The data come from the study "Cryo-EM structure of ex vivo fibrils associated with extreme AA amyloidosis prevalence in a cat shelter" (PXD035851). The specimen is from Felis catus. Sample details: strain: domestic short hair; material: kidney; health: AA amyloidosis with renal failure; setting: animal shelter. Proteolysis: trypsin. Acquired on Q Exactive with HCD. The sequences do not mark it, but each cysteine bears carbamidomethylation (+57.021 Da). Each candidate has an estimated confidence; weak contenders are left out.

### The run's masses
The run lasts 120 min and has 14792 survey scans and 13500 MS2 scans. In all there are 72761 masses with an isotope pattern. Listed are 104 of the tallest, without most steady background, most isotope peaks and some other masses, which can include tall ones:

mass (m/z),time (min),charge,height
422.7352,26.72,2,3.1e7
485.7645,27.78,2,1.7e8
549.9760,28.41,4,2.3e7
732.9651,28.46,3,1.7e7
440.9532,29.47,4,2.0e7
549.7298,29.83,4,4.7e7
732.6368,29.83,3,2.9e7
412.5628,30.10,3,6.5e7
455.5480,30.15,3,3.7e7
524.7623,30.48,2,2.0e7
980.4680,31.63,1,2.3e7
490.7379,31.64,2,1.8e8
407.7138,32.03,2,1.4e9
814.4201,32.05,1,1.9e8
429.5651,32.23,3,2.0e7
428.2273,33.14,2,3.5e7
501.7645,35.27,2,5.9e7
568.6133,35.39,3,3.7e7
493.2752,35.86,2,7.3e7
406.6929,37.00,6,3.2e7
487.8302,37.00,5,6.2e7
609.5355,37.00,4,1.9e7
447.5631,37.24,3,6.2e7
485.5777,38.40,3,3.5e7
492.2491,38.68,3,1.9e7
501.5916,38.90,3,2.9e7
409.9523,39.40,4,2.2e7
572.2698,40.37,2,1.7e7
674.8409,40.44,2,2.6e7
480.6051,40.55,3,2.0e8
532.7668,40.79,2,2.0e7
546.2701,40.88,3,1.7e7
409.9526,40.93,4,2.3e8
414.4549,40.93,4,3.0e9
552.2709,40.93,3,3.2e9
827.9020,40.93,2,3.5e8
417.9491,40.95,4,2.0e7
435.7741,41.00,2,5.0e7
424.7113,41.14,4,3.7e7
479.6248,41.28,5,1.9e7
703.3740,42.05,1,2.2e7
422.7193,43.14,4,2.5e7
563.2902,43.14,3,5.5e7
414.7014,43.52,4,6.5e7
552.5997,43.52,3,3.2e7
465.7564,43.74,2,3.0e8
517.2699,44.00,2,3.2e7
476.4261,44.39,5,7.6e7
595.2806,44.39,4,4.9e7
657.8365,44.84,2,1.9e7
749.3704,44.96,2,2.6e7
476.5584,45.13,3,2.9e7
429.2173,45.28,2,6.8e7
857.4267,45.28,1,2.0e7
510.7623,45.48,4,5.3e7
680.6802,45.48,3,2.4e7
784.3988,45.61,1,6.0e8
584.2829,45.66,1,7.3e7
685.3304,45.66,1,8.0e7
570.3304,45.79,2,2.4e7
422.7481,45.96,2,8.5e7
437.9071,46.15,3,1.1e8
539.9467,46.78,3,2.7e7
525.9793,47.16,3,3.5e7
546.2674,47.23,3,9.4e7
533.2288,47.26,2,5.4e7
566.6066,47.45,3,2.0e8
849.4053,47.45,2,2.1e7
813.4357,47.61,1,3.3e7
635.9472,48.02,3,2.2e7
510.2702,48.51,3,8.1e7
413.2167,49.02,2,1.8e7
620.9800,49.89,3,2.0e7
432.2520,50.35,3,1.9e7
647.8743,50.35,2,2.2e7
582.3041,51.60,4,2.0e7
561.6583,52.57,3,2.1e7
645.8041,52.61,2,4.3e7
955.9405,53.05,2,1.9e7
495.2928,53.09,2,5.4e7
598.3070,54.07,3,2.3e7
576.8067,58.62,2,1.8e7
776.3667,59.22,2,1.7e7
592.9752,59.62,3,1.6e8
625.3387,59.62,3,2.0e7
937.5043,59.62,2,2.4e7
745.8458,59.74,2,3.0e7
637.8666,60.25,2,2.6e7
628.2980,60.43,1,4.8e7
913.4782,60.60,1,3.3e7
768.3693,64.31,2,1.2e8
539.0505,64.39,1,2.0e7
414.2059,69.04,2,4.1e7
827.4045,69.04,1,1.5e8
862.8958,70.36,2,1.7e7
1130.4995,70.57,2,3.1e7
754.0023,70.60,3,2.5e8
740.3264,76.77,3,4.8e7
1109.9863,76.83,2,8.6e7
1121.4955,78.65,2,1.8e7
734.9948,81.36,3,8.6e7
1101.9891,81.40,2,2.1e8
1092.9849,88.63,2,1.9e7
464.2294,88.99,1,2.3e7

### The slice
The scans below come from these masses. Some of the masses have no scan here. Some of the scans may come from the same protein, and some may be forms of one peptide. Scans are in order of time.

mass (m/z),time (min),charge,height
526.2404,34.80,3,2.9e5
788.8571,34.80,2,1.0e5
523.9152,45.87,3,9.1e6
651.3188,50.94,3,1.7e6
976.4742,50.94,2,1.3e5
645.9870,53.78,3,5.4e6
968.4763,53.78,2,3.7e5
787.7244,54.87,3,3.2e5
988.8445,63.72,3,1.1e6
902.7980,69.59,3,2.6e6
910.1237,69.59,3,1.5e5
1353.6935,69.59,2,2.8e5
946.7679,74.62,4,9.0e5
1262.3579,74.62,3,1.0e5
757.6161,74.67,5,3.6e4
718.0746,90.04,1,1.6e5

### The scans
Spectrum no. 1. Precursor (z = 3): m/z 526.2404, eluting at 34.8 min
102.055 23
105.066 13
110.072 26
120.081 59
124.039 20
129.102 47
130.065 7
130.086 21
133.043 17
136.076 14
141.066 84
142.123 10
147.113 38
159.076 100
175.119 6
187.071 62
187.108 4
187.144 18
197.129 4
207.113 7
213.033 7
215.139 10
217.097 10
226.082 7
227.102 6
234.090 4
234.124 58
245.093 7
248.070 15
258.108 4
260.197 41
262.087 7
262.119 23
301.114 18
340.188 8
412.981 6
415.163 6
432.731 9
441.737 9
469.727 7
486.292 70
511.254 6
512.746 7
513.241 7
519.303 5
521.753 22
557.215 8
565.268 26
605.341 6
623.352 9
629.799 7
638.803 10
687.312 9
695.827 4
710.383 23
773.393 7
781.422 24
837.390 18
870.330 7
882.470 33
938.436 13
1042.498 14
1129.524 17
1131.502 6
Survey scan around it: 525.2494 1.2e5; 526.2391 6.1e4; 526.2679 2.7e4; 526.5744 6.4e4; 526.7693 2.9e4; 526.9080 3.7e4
Top candidate: GENFSCTASHPELK
Confidence in the match: confident
Source protein: IgA constant region (A0A291NGS7)
Fragment annotation: imm(E) = 102.055; imm(H) = 110.072; imm(F) = 120.081; y1-H2O = 129.102; y1-NH3 = 130.086; imm(C(cam)) = 133.043; y1 = 147.113; a2 = 159.076; b2 = 187.071; PE internal = 227.102; CT-CO internal = 234.090; NF-CO internal = 234.124; SC internal = 248.070; y2 = 260.197; CT internal = 262.087; NF internal = 262.119; b3 = 301.114; PEL internal = 340.188; y8-H2O 2+ = 432.731; y8 2+ = 441.737; y4 = 486.292; y9-H2O 2+ = 512.746; y9-NH3 2+ = 513.241; y9 2+ = 521.753; y10 2+ = 565.268; y5-H2O = 605.341; y5 = 623.352; y11-H2O 2+ = 629.799; y11 2+ = 638.803; y12-NH3 2+ = 687.312; y12 2+ = 695.827; y6 = 710.383; y7 = 781.422; y8 = 882.470; y9 = 1042.498; y10 = 1129.524

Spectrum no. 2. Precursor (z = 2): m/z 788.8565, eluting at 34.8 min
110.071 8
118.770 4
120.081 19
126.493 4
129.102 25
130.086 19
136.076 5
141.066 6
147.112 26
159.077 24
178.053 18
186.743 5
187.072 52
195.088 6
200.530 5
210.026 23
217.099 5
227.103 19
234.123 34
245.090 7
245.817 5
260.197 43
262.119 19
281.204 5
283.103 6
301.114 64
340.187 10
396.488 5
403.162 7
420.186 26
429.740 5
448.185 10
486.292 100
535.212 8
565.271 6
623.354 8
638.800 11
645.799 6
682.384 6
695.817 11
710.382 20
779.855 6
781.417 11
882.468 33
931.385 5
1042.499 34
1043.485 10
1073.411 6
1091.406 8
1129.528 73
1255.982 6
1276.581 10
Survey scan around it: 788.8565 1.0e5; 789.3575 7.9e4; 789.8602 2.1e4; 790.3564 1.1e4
Same neutral mass as scan 1, in a different charge state and at about the same time. The peaks in common include scan 1's y6, y7, y8, y9, y10, y10 2+, y11 2+ and y12 2+.
Top candidate: GENFSCTASHPELK
Confidence in the match: confident
Source protein: IgA constant region (A0A291NGS7)
Fragment annotation: imm(H) = 110.071; imm(F) = 120.081; y1-H2O = 129.102; y1-NH3 = 130.086; y1 = 147.112; a2 = 159.077; b2 = 187.072; PE internal = 227.103; NF-CO internal = 234.123; y2 = 260.197; NF internal = 262.119; b3-H2O = 283.103; b3 = 301.114; PEL internal = 340.187; a4 = 420.186; b4 = 448.185; y4 = 486.292; b5 = 535.212; y10 2+ = 565.271; y5 = 623.354; y11 2+ = 638.800; y12 2+ = 695.817; y6 = 710.382; p-H2O 2+ = 779.855; y7 = 781.417; y8 = 882.468; y9 = 1042.499; b10-H2O = 1073.411; b10 = 1091.406; y10 = 1129.528; y11 = 1276.581

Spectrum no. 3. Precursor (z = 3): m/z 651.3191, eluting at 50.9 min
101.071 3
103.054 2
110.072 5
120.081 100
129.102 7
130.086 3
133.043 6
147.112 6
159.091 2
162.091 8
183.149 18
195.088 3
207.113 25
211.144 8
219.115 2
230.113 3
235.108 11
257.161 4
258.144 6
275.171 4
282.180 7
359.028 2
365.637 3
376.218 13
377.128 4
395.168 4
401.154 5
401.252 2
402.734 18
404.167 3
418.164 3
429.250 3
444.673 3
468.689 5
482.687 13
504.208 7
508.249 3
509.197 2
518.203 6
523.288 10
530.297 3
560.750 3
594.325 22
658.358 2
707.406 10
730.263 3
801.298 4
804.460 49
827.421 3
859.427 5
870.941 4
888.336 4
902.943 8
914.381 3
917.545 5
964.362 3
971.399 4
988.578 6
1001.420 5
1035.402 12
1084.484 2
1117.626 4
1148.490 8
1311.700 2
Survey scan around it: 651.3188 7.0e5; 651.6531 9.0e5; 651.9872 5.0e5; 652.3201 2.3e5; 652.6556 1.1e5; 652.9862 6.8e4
Top candidate: FSCM(ox)VGHEALPLAFTQK
Confidence in the match: confident
Source protein: IgA constant region (A0A291NGS7)
Fragment annotation: imm(Q) = 101.071; imm(H) = 110.072; imm(F) = 120.081; y1-H2O = 129.102; y1-NH3 = 130.086; imm(C(cam)) = 133.043; y1 = 147.112; LP-CO internal = 183.149; GH internal = 195.088; a2 = 207.113; LP internal = 211.144; AF internal = 219.115; TQ internal = 230.113; b2 = 235.108; y2-H2O = 257.161; y2-NH3 = 258.144; y2 = 275.171; ALP internal = 282.180; y3 = 376.218; b3-H2O = 377.128; GHEA internal = 395.168; y7 2+ = 402.734; b7 2+ = 418.164; PLAF internal = 429.250; b8 2+ = 482.687; b9-H2O 2+ = 509.197; b9 2+ = 518.203; y4 = 523.288; PLAFT internal = 530.297; y5 = 594.325; PLAFTQ internal = 658.358; y6 = 707.406; y7 = 804.460; y15-CH4SO 2+ = 827.421; y15 2+ = 859.427; y16-CH4SO 2+ = 870.941; y16 2+ = 902.943; y8 = 917.545; b8 = 964.362; b9-CH4SO = 971.399; y9 = 988.578; b9 = 1035.402; b10-CH4SO = 1084.484; y10 = 1117.626; b10 = 1148.490; y12 = 1311.700

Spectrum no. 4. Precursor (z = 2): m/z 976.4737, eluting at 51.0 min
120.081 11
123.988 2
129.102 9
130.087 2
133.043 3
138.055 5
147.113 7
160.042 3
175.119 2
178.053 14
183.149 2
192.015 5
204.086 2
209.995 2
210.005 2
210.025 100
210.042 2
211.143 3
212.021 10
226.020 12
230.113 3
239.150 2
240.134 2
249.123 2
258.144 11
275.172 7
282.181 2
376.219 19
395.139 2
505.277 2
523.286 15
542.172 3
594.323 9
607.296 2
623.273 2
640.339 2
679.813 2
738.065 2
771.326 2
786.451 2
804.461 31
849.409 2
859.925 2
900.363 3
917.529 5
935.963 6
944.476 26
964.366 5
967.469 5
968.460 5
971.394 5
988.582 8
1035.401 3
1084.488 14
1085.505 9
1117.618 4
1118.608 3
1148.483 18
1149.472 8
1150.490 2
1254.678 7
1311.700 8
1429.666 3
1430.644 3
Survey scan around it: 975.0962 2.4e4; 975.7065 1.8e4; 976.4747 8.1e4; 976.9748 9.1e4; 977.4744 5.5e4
The same neutral mass as scan 3, in a different charge state and at about the same time. Shared peaks include scan 3's y2, y3, y4, y5, y7, y9, y10 and y12.
Top candidate: FSCM(ox)VGHEALPLAFTQK
Confidence in the match: confident
Source protein: IgA constant region (A0A291NGS7)
Fragment annotation: imm(F) = 120.081; y1-H2O = 129.102; y1-NH3 = 130.087; imm(C(cam)) = 133.043; y1 = 147.113; LP-CO internal = 183.149; LP internal = 211.143; TQ internal = 230.113; FT internal = 249.123; y2-NH3 = 258.144; y2 = 275.172; ALP internal = 282.181; y3 = 376.219; b3 = 395.139; y4-H2O = 505.277; y4 = 523.286; b4 = 542.172; y5 = 594.323; b11 2+ = 623.273; b12 2+ = 679.813; b7-CH4SO = 771.326; y7-H2O = 786.451; y7 = 804.461; b8-CH4SO = 900.363; p-CH4SO 2+ = 944.476; b8 = 964.366; p-H2O 2+ = 967.469; y9 = 988.582; b9 = 1035.401; b10-CH4SO = 1084.488; y10 = 1117.618; b10 = 1148.483; y11 = 1254.678; y12 = 1311.700; b13 = 1429.666

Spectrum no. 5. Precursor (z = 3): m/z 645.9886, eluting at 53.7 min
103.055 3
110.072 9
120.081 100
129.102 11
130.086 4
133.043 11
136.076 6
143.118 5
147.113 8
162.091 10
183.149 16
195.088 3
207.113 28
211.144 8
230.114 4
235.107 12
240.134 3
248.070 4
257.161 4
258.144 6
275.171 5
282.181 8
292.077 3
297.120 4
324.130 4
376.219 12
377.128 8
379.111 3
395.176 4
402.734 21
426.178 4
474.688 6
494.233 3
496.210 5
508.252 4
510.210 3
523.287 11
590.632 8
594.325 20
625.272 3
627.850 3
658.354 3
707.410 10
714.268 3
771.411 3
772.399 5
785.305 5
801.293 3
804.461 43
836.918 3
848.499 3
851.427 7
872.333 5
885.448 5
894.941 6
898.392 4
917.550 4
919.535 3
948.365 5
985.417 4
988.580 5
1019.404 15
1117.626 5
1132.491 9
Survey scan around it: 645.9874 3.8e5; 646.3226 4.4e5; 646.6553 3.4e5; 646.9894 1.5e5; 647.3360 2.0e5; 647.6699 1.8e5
Against scan 4, the neutral mass is about 15.99 Da lighter. Recurring here: scan 4's y1, y2, y3, y4, y5, y7, y9 and y10. Shifted by that mass: scan 4's b8 to 948.365, b9 to 1019.404, b10 to 1132.491.
Top candidate: FSCMVGHEALPLAFTQK
Confidence in the match: confident
Source protein: IgA constant region (A0A291NGS7)
Fragment annotation: imm(H) = 110.072; imm(F) = 120.081; y1-H2O = 129.102; y1-NH3 = 130.086; imm(C(cam)) = 133.043; y1 = 147.113; LP-CO internal = 183.149; GH internal = 195.088; a2 = 207.113; LP internal = 211.144; TQ internal = 230.114; b2 = 235.107; SC internal = 248.070; y2-H2O = 257.161; y2-NH3 = 258.144; y2 = 275.171; ALP internal = 282.181; CM internal = 292.077; GHE internal = 324.130; y3 = 376.219; b3-H2O = 377.128; SCM internal = 379.111; y7 2+ = 402.734; b8 2+ = 474.688; b9 2+ = 510.210; y4 = 523.287; y5 = 594.325; y11 2+ = 627.850; PLAFTQ internal = 658.354; y6 = 707.410; y14 2+ = 771.411; y7 = 804.461; y15 2+ = 851.427; y16 2+ = 894.941; y8 = 917.550; b8 = 948.365; y9 = 988.580; b9 = 1019.404; y10 = 1117.626; b10 = 1132.491

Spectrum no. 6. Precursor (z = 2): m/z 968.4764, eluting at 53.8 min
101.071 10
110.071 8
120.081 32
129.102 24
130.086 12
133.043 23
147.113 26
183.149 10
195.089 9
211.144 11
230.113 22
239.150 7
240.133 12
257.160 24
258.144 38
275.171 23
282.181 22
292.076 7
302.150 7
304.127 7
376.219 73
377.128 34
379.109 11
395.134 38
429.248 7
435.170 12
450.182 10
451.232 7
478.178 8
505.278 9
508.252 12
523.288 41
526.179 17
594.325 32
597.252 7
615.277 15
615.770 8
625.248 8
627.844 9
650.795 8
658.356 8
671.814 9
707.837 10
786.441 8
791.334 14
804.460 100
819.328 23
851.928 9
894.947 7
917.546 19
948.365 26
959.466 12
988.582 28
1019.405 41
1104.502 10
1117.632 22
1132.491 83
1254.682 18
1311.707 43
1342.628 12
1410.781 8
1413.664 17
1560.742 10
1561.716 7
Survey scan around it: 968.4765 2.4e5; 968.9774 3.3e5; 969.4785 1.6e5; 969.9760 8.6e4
The same neutral mass as scan 5, at another charge and at about the same time. Recurring here: that scan's y4, y5, y7, y8, y9, y10, y11 2+ and y16 2+.
Top candidate: FSCMVGHEALPLAFTQK
Confidence in the match: confident
Source protein: IgA constant region (A0A291NGS7)
Fragment annotation: imm(Q) = 101.071; imm(H) = 110.071; imm(F) = 120.081; y1-H2O = 129.102; y1-NH3 = 130.086; imm(C(cam)) = 133.043; y1 = 147.113; LP-CO internal = 183.149; GH internal = 195.089; LP internal = 211.144; TQ internal = 230.113; y2-H2O = 257.160; y2-NH3 = 258.144; y2 = 275.171; ALP internal = 282.181; CM internal = 292.076; y3 = 376.219; b3-H2O = 377.128; SCM internal = 379.109; b3 = 395.134; PLAF internal = 429.248; HEAL internal = 451.232; SCMV internal = 478.178; y4-H2O = 505.278; y4 = 523.288; b4 = 526.179; y5 = 594.325; a5 = 597.252; b11 2+ = 615.277; b5 = 625.248; y11 2+ = 627.844; PLAFTQ internal = 658.356; b12 2+ = 671.814; a7 = 791.334; y7 = 804.460; b7 = 819.328; y16 2+ = 894.947; y8 = 917.546; b8 = 948.365; p-H2O 2+ = 959.466; y9 = 988.582; b9 = 1019.405; a10 = 1104.502; y10 = 1117.632; b10 = 1132.491; y11 = 1254.682; y12 = 1311.707; b12 = 1342.628; y13 = 1410.781; b13 = 1413.664; b14 = 1560.742

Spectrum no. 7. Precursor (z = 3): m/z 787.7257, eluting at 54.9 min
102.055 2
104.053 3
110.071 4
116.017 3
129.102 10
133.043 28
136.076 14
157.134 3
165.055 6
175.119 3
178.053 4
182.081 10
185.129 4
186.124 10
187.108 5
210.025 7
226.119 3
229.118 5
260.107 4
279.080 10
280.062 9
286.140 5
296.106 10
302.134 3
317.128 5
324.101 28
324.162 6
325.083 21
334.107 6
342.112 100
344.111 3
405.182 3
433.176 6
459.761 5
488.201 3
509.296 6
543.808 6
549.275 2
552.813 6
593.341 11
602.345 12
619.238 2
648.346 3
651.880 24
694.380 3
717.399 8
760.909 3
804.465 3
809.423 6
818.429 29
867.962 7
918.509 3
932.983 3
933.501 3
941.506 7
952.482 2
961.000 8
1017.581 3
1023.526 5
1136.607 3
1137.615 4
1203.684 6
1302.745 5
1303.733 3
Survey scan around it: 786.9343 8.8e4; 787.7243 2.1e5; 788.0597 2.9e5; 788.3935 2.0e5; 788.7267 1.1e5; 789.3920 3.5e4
Top candidate: LAGKPTHVNVSVVMSDVEGVCY
Confidence in the match: confident
Source protein: IgA constant region (A0A291NGS7)
Fragment annotation: imm(E) = 102.055; imm(M) = 104.053; imm(H) = 110.071; imm(C(cam)) = 133.043; imm(Y) = 136.076; a2 = 157.134; y1 = 182.081; b2 = 185.129; GK internal = 186.124; VS internal = 187.108; VE internal = 229.118; VC internal = 260.107; VEG internal = 286.140; SDV internal = 302.134; GVC internal = 317.128; y2-H2O = 324.101; MSD internal = 334.107; y2 = 342.112; VMSD internal = 433.176; b9 2+ = 459.761; b10 2+ = 509.296; b11-H2O 2+ = 543.808; PTHVN internal = 549.275; b11 2+ = 552.813; b12-H2O 2+ = 593.341; b12 2+ = 602.345; PTHVNV internal = 648.346; b13 2+ = 651.880; b14 2+ = 717.399; b15 2+ = 760.909; b8 = 804.465; b16-H2O 2+ = 809.423; b16 2+ = 818.429; b17 2+ = 867.962; b9 = 918.509; b19-NH3 2+ = 952.482; b19 2+ = 961.000; b10 = 1017.581; b12 = 1203.684; b13 = 1302.745

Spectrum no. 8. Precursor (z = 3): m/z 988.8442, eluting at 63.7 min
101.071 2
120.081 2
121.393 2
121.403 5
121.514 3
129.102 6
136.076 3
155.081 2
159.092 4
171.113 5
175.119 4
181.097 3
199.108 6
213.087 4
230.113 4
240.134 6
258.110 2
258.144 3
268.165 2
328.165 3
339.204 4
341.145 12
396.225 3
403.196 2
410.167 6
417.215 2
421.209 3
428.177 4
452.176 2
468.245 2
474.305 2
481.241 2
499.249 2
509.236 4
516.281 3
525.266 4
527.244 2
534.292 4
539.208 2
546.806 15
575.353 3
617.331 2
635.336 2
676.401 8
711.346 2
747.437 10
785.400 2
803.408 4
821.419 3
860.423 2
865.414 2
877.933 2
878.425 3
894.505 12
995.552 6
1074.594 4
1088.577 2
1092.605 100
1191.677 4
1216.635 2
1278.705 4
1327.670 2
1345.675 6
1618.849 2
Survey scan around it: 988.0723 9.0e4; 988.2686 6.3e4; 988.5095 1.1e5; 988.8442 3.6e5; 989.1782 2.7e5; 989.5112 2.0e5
Top candidate: EKYLTWGPLQEPDQSVPTFATTSVLR via the M+1 peak
Confidence in the match: confident
Source protein: IgA constant region (A0A291NGS7)
Fragment annotation: imm(Q) = 101.071; imm(F) = 120.081; imm(Y) = 136.076; GP internal = 155.081; imm(W) = 159.092; PT-CO internal = 171.113; y1 = 175.119; PT-H2O internal = 181.097; PT internal = 199.108; PD internal = 213.087; QE-CO internal = 230.113; b2-H2O = 240.134; QE internal = 258.110; b2 = 258.144; GPL internal = 268.165; PLQ internal = 339.204; PDQ internal = 341.145; GPLQ internal = 396.225; b3-H2O = 403.196; PTFA internal = 417.215; b3 = 421.209; PDQS internal = 428.177; PLQE internal = 468.245; y4 = 474.305; b4-H2O = 516.281; PDQSV internal = 527.244; b4 = 534.292; y10 2+ = 546.806; y5 = 575.353; b5-H2O = 617.331; b5 = 635.336; y6 = 676.401; y7 = 747.437; b6-H2O = 803.408; b6 = 821.419; b7-H2O = 860.423; y8 = 894.505; y9 = 995.552; y10-H2O = 1074.594; b9 = 1088.577; y10 = 1092.605; y11 = 1191.677; b10 = 1216.635; y12 = 1278.705; b11-H2O = 1327.670; b11 = 1345.675; y15 = 1618.849

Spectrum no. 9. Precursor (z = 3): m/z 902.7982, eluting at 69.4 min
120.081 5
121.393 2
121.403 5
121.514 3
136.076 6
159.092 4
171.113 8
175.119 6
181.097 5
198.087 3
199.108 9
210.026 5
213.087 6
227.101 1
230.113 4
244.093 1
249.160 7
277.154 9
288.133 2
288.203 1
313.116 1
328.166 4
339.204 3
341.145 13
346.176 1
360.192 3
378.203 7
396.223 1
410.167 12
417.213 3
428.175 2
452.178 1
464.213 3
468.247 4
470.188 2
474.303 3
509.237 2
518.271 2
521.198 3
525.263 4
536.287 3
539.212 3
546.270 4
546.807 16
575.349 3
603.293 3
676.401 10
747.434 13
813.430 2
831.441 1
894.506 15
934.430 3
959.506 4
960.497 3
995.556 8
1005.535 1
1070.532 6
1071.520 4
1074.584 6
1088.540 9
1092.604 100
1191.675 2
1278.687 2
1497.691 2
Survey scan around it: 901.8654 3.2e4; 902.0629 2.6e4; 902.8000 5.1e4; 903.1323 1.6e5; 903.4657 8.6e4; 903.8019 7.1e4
Top candidate: YLTWGPLQEPDQSVPTFATTSVLR
Confidence in the match: confident
Source protein: IgA constant region (A0A291NGS7)
Fragment annotation: imm(F) = 120.081; imm(Y) = 136.076; imm(W) = 159.092; PT-CO internal = 171.113; y1 = 175.119; PT-H2O internal = 181.097; PT internal = 199.108; PD internal = 213.087; EP internal = 227.101; DQ internal = 244.093; a2 = 249.160; b2 = 277.154; TW internal = 288.133; y2 = 288.203; PTF-H2O internal = 328.166; PLQ internal = 339.204; PDQ internal = 341.145; PTF internal = 346.176; b3-H2O = 360.192; b3 = 378.203; GPLQ internal = 396.223; PTFA internal = 417.213; PDQS internal = 428.175; PLQE internal = 468.247; QEPD internal = 470.188; y4 = 474.303; b4-H2O = 546.270; y10 2+ = 546.807; y5 = 575.349; b5-H2O = 603.293; y6 = 676.401; y7 = 747.434; b7-H2O = 813.430; b7 = 831.441; y8 = 894.506; b8 = 959.506; y9 = 995.556; b9-H2O = 1070.532; b9-NH3 = 1071.520; y10-H2O = 1074.584; b9 = 1088.540; y10 = 1092.604; y11 = 1191.675; b13-H2O = 1497.691

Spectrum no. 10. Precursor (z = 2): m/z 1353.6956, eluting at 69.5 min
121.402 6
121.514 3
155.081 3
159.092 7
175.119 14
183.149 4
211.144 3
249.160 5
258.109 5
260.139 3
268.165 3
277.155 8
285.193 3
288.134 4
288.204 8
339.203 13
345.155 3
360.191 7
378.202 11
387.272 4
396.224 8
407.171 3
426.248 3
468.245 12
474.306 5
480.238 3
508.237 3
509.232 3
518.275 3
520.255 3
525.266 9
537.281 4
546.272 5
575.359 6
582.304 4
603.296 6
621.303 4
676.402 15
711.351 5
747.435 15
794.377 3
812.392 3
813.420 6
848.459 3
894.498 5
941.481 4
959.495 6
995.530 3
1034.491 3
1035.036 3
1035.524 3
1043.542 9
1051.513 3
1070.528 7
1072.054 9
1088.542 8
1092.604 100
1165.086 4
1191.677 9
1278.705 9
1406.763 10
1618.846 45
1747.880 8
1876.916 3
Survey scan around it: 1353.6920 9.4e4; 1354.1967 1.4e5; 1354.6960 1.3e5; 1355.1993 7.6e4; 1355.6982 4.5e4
Same neutral mass as scan 9, at another charge and at about the same time. Recurring here: scan 9's y1, y2, y4, y6, y7, y8, y10 and y11.
Top candidate: YLTWGPLQEPDQSVPTFATTSVLR
Confidence in the match: confident
Source protein: IgA constant region (A0A291NGS7)
Fragment annotation: GP internal = 155.081; imm(W) = 159.092; y1 = 175.119; PL-CO internal = 183.149; PL internal = 211.144; a2 = 249.160; QE internal = 258.109; TW-CO internal = 260.139; GPL internal = 268.165; b2 = 277.155; TW internal = 288.134; y2 = 288.204; PLQ internal = 339.203; TWG internal = 345.155; b3-H2O = 360.191; b3 = 378.202; y3 = 387.272; GPLQ internal = 396.224; PLQE internal = 468.245; y4 = 474.306; b4-H2O = 546.272; b5-H2O = 603.296; b5 = 621.303; y6 = 676.402; y7 = 747.435; b7-H2O = 813.420; y8 = 894.498; b8-H2O = 941.481; b8 = 959.495; y19-NH3 2+ = 1035.036; y19 2+ = 1043.542; b9-H2O = 1070.528; y20 2+ = 1072.054; b9 = 1088.542; y10 = 1092.604; y21 2+ = 1165.086; y11 = 1191.677; y12 = 1278.705; y13 = 1406.763; y15 = 1618.846; y16 = 1747.880

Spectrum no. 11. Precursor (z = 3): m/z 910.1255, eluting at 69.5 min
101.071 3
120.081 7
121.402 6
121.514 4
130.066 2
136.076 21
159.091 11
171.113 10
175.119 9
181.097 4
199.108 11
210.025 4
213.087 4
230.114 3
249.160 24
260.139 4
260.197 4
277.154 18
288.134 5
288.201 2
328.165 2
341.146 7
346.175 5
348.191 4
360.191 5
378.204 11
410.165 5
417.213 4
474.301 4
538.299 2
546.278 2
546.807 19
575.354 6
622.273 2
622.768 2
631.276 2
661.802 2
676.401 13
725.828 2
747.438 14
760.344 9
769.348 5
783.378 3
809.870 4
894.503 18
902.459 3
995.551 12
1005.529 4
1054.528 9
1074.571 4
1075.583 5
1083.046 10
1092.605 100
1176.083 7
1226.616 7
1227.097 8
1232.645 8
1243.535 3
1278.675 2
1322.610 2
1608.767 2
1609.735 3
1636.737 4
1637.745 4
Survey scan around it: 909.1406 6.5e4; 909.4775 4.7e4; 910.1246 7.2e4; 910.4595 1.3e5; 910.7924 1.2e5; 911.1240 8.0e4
Compared with scan 10, the neutral mass is about 21.98 Da heavier. The peaks in common include scan 10's b3, y1, y2, y4, y6, y7, y8 and y10. Shifted by that mass, divided by the ion's charge: scan 10's y19 2+ to 1054.528, y20 2+ to 1083.046, y21 2+ to 1176.083.
Top candidate: YLTWGPLQEPDQSVPTFATTSVLR + a sodium ion in place of a proton (+21.982 Da) (site open)
Confidence in the match: probable
Source protein: IgA constant region (A0A291NGS7)
Fragment annotation: imm(Q) = 101.071; imm(F) = 120.081; imm(Y) = 136.076; imm(W) = 159.091; PT-CO internal = 171.113; y1 = 175.119; PT-H2O internal = 181.097; PT internal = 199.108; PD internal = 213.087; a2 = 249.160; TW-CO internal = 260.139; b2 = 277.154; TW internal = 288.134; y2 = 288.201; PTF-H2O internal = 328.165; PDQ internal = 341.146; PTF internal = 346.175; b3-H2O = 360.191; b3 = 378.204; PTFA internal = 417.213; y4 = 474.301; y10-NH3 2+ = 538.299; b4-H2O = 546.278; y10 2+ = 546.807; y5 = 575.354; y6 = 676.401; y7 = 747.438; y8 = 894.503; y9 = 995.551; y19 2+ = 1054.528; y10-NH3 = 1075.583; y20 2+ = 1083.046; y10 = 1092.605; y21 2+ = 1176.083; y22 2+ = 1226.616; b11 = 1322.610; a14 = 1608.767; b14 = 1636.737; b14 iso1 = 1637.745

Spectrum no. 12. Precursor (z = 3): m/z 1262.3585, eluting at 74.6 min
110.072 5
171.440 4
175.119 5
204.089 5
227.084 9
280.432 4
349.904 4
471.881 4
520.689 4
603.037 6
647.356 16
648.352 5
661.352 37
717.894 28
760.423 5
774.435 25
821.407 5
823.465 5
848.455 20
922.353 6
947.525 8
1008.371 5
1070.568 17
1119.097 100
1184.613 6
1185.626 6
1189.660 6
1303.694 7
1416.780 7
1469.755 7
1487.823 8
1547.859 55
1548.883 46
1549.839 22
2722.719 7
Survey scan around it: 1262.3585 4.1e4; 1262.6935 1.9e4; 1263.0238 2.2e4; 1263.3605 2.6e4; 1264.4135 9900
Top candidate: VLENTFRPQVHLLPPPSEELALNELVSLTCLVR via the M+1 peak
Confidence in the match: probable
Source protein: IgA constant region (A0A291NGS7)
Fragment annotation: imm(H) = 110.072; y1 = 175.119; y5 = 648.352; b11 2+ = 661.352; b12 2+ = 717.894; b13 2+ = 774.435; y7 = 848.455; y8 = 947.525; y19 2+ = 1070.568; y20 2+ = 1119.097; b21 2+ = 1184.613; y10 = 1189.660; y11 = 1303.694; y12 = 1416.780; y13 = 1487.823; b13 = 1547.859

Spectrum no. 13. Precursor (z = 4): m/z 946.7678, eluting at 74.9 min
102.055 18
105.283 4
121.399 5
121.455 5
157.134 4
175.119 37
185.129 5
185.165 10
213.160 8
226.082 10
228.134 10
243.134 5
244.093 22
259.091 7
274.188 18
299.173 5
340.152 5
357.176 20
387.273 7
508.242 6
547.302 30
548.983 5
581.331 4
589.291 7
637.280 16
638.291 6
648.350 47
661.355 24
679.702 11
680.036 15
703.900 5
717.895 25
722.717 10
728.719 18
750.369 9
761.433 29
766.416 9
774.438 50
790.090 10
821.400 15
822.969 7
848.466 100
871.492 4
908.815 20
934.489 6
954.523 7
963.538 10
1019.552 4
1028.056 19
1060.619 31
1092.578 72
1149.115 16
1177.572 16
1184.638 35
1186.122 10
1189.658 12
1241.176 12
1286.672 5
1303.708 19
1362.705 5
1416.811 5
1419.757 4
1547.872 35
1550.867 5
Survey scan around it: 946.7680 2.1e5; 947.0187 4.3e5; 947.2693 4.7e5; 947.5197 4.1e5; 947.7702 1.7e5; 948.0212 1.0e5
Top candidate: VLENTFRPQVHLLPPPSEELALNELVSLTCLVR
Confidence in the match: confident
Source protein: IgA constant region (A0A291NGS7)
Fragment annotation: imm(E) = 102.055; LA-CO internal = 157.134; y1 = 175.119; LA internal = 185.129; a2 = 185.165; b2 = 213.160; EN-H2O internal = 226.082; QV internal = 228.134; LE internal = 243.134; EN internal = 244.093; EE internal = 259.091; y2 = 274.188; ALN internal = 299.173; LEN internal = 357.176; y3 = 387.273; PPPSE internal = 508.242; y4 = 547.302; b14 3+ = 548.983; b15 3+ = 581.331; PPPSEE internal = 637.280; y5 = 648.350; b11 2+ = 661.355; b12 2+ = 717.895; b19 3+ = 728.719; y6 = 761.433; b20 3+ = 766.416; b13 2+ = 774.438; b21 3+ = 790.090; b14 2+ = 822.969; y7 = 848.466; b15 2+ = 871.492; b24 3+ = 908.815; b17-H2O 2+ = 954.523; b17 2+ = 963.538; b18-NH3 2+ = 1019.552; b18 2+ = 1028.056; y9 = 1060.619; b19 2+ = 1092.578; b20 2+ = 1149.115; b10 = 1184.638; y10 = 1189.658; b22 2+ = 1241.176; y11-NH3 = 1286.672; y11 = 1303.708; b13 = 1547.872

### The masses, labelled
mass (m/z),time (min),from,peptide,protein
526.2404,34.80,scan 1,GENFSCTASHPELK,IgA constant region (A0A291NGS7)
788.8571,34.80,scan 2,GENFSCTASHPELK,IgA constant region (A0A291NGS7)
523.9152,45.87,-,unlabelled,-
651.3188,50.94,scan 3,FSCM(ox)VGHEALPLAFTQK,IgA constant region (A0A291NGS7)
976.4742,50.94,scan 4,FSCM(ox)VGHEALPLAFTQK,IgA constant region (A0A291NGS7)
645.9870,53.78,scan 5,FSCMVGHEALPLAFTQK,IgA constant region (A0A291NGS7)
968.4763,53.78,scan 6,FSCMVGHEALPLAFTQK,IgA constant region (A0A291NGS7)
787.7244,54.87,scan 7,LAGKPTHVNVSVVMSDVEGVCY,IgA constant region (A0A291NGS7)
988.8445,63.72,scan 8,EKYLTWGPLQEPDQSVPTFATTSVLR via the M+1 peak,IgA constant region (A0A291NGS7)
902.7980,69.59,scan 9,YLTWGPLQEPDQSVPTFATTSVLR,IgA constant region (A0A291NGS7)
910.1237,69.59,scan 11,YLTWGPLQEPDQSVPTFATTSVLR + a sodium ion in place of a proton (+21.982 Da) (site open),IgA constant region (A0A291NGS7)
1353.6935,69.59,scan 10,YLTWGPLQEPDQSVPTFATTSVLR,IgA constant region (A0A291NGS7)
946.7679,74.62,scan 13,VLENTFRPQVHLLPPPSEELALNELVSLTCLVR,IgA constant region (A0A291NGS7)
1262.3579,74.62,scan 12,VLENTFRPQVHLLPPPSEELALNELVSLTCLVR via the M+1 peak,IgA constant region (A0A291NGS7)
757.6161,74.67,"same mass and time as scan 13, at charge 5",VLENTFRPQVHLLPPPSEELALNELVSLTCLVR,IgA constant region (A0A291NGS7)
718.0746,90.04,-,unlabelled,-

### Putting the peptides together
- Scans 1, 2, 3, 4, 5, 6, 7, 8, 9, 10, 11, 12 and 13: 6 peptides of IgA constant region (A0A291NGS7). These scans cover residues 228-241, 251-283, 304-329, 341-357 and 362-383 of its 383 residues.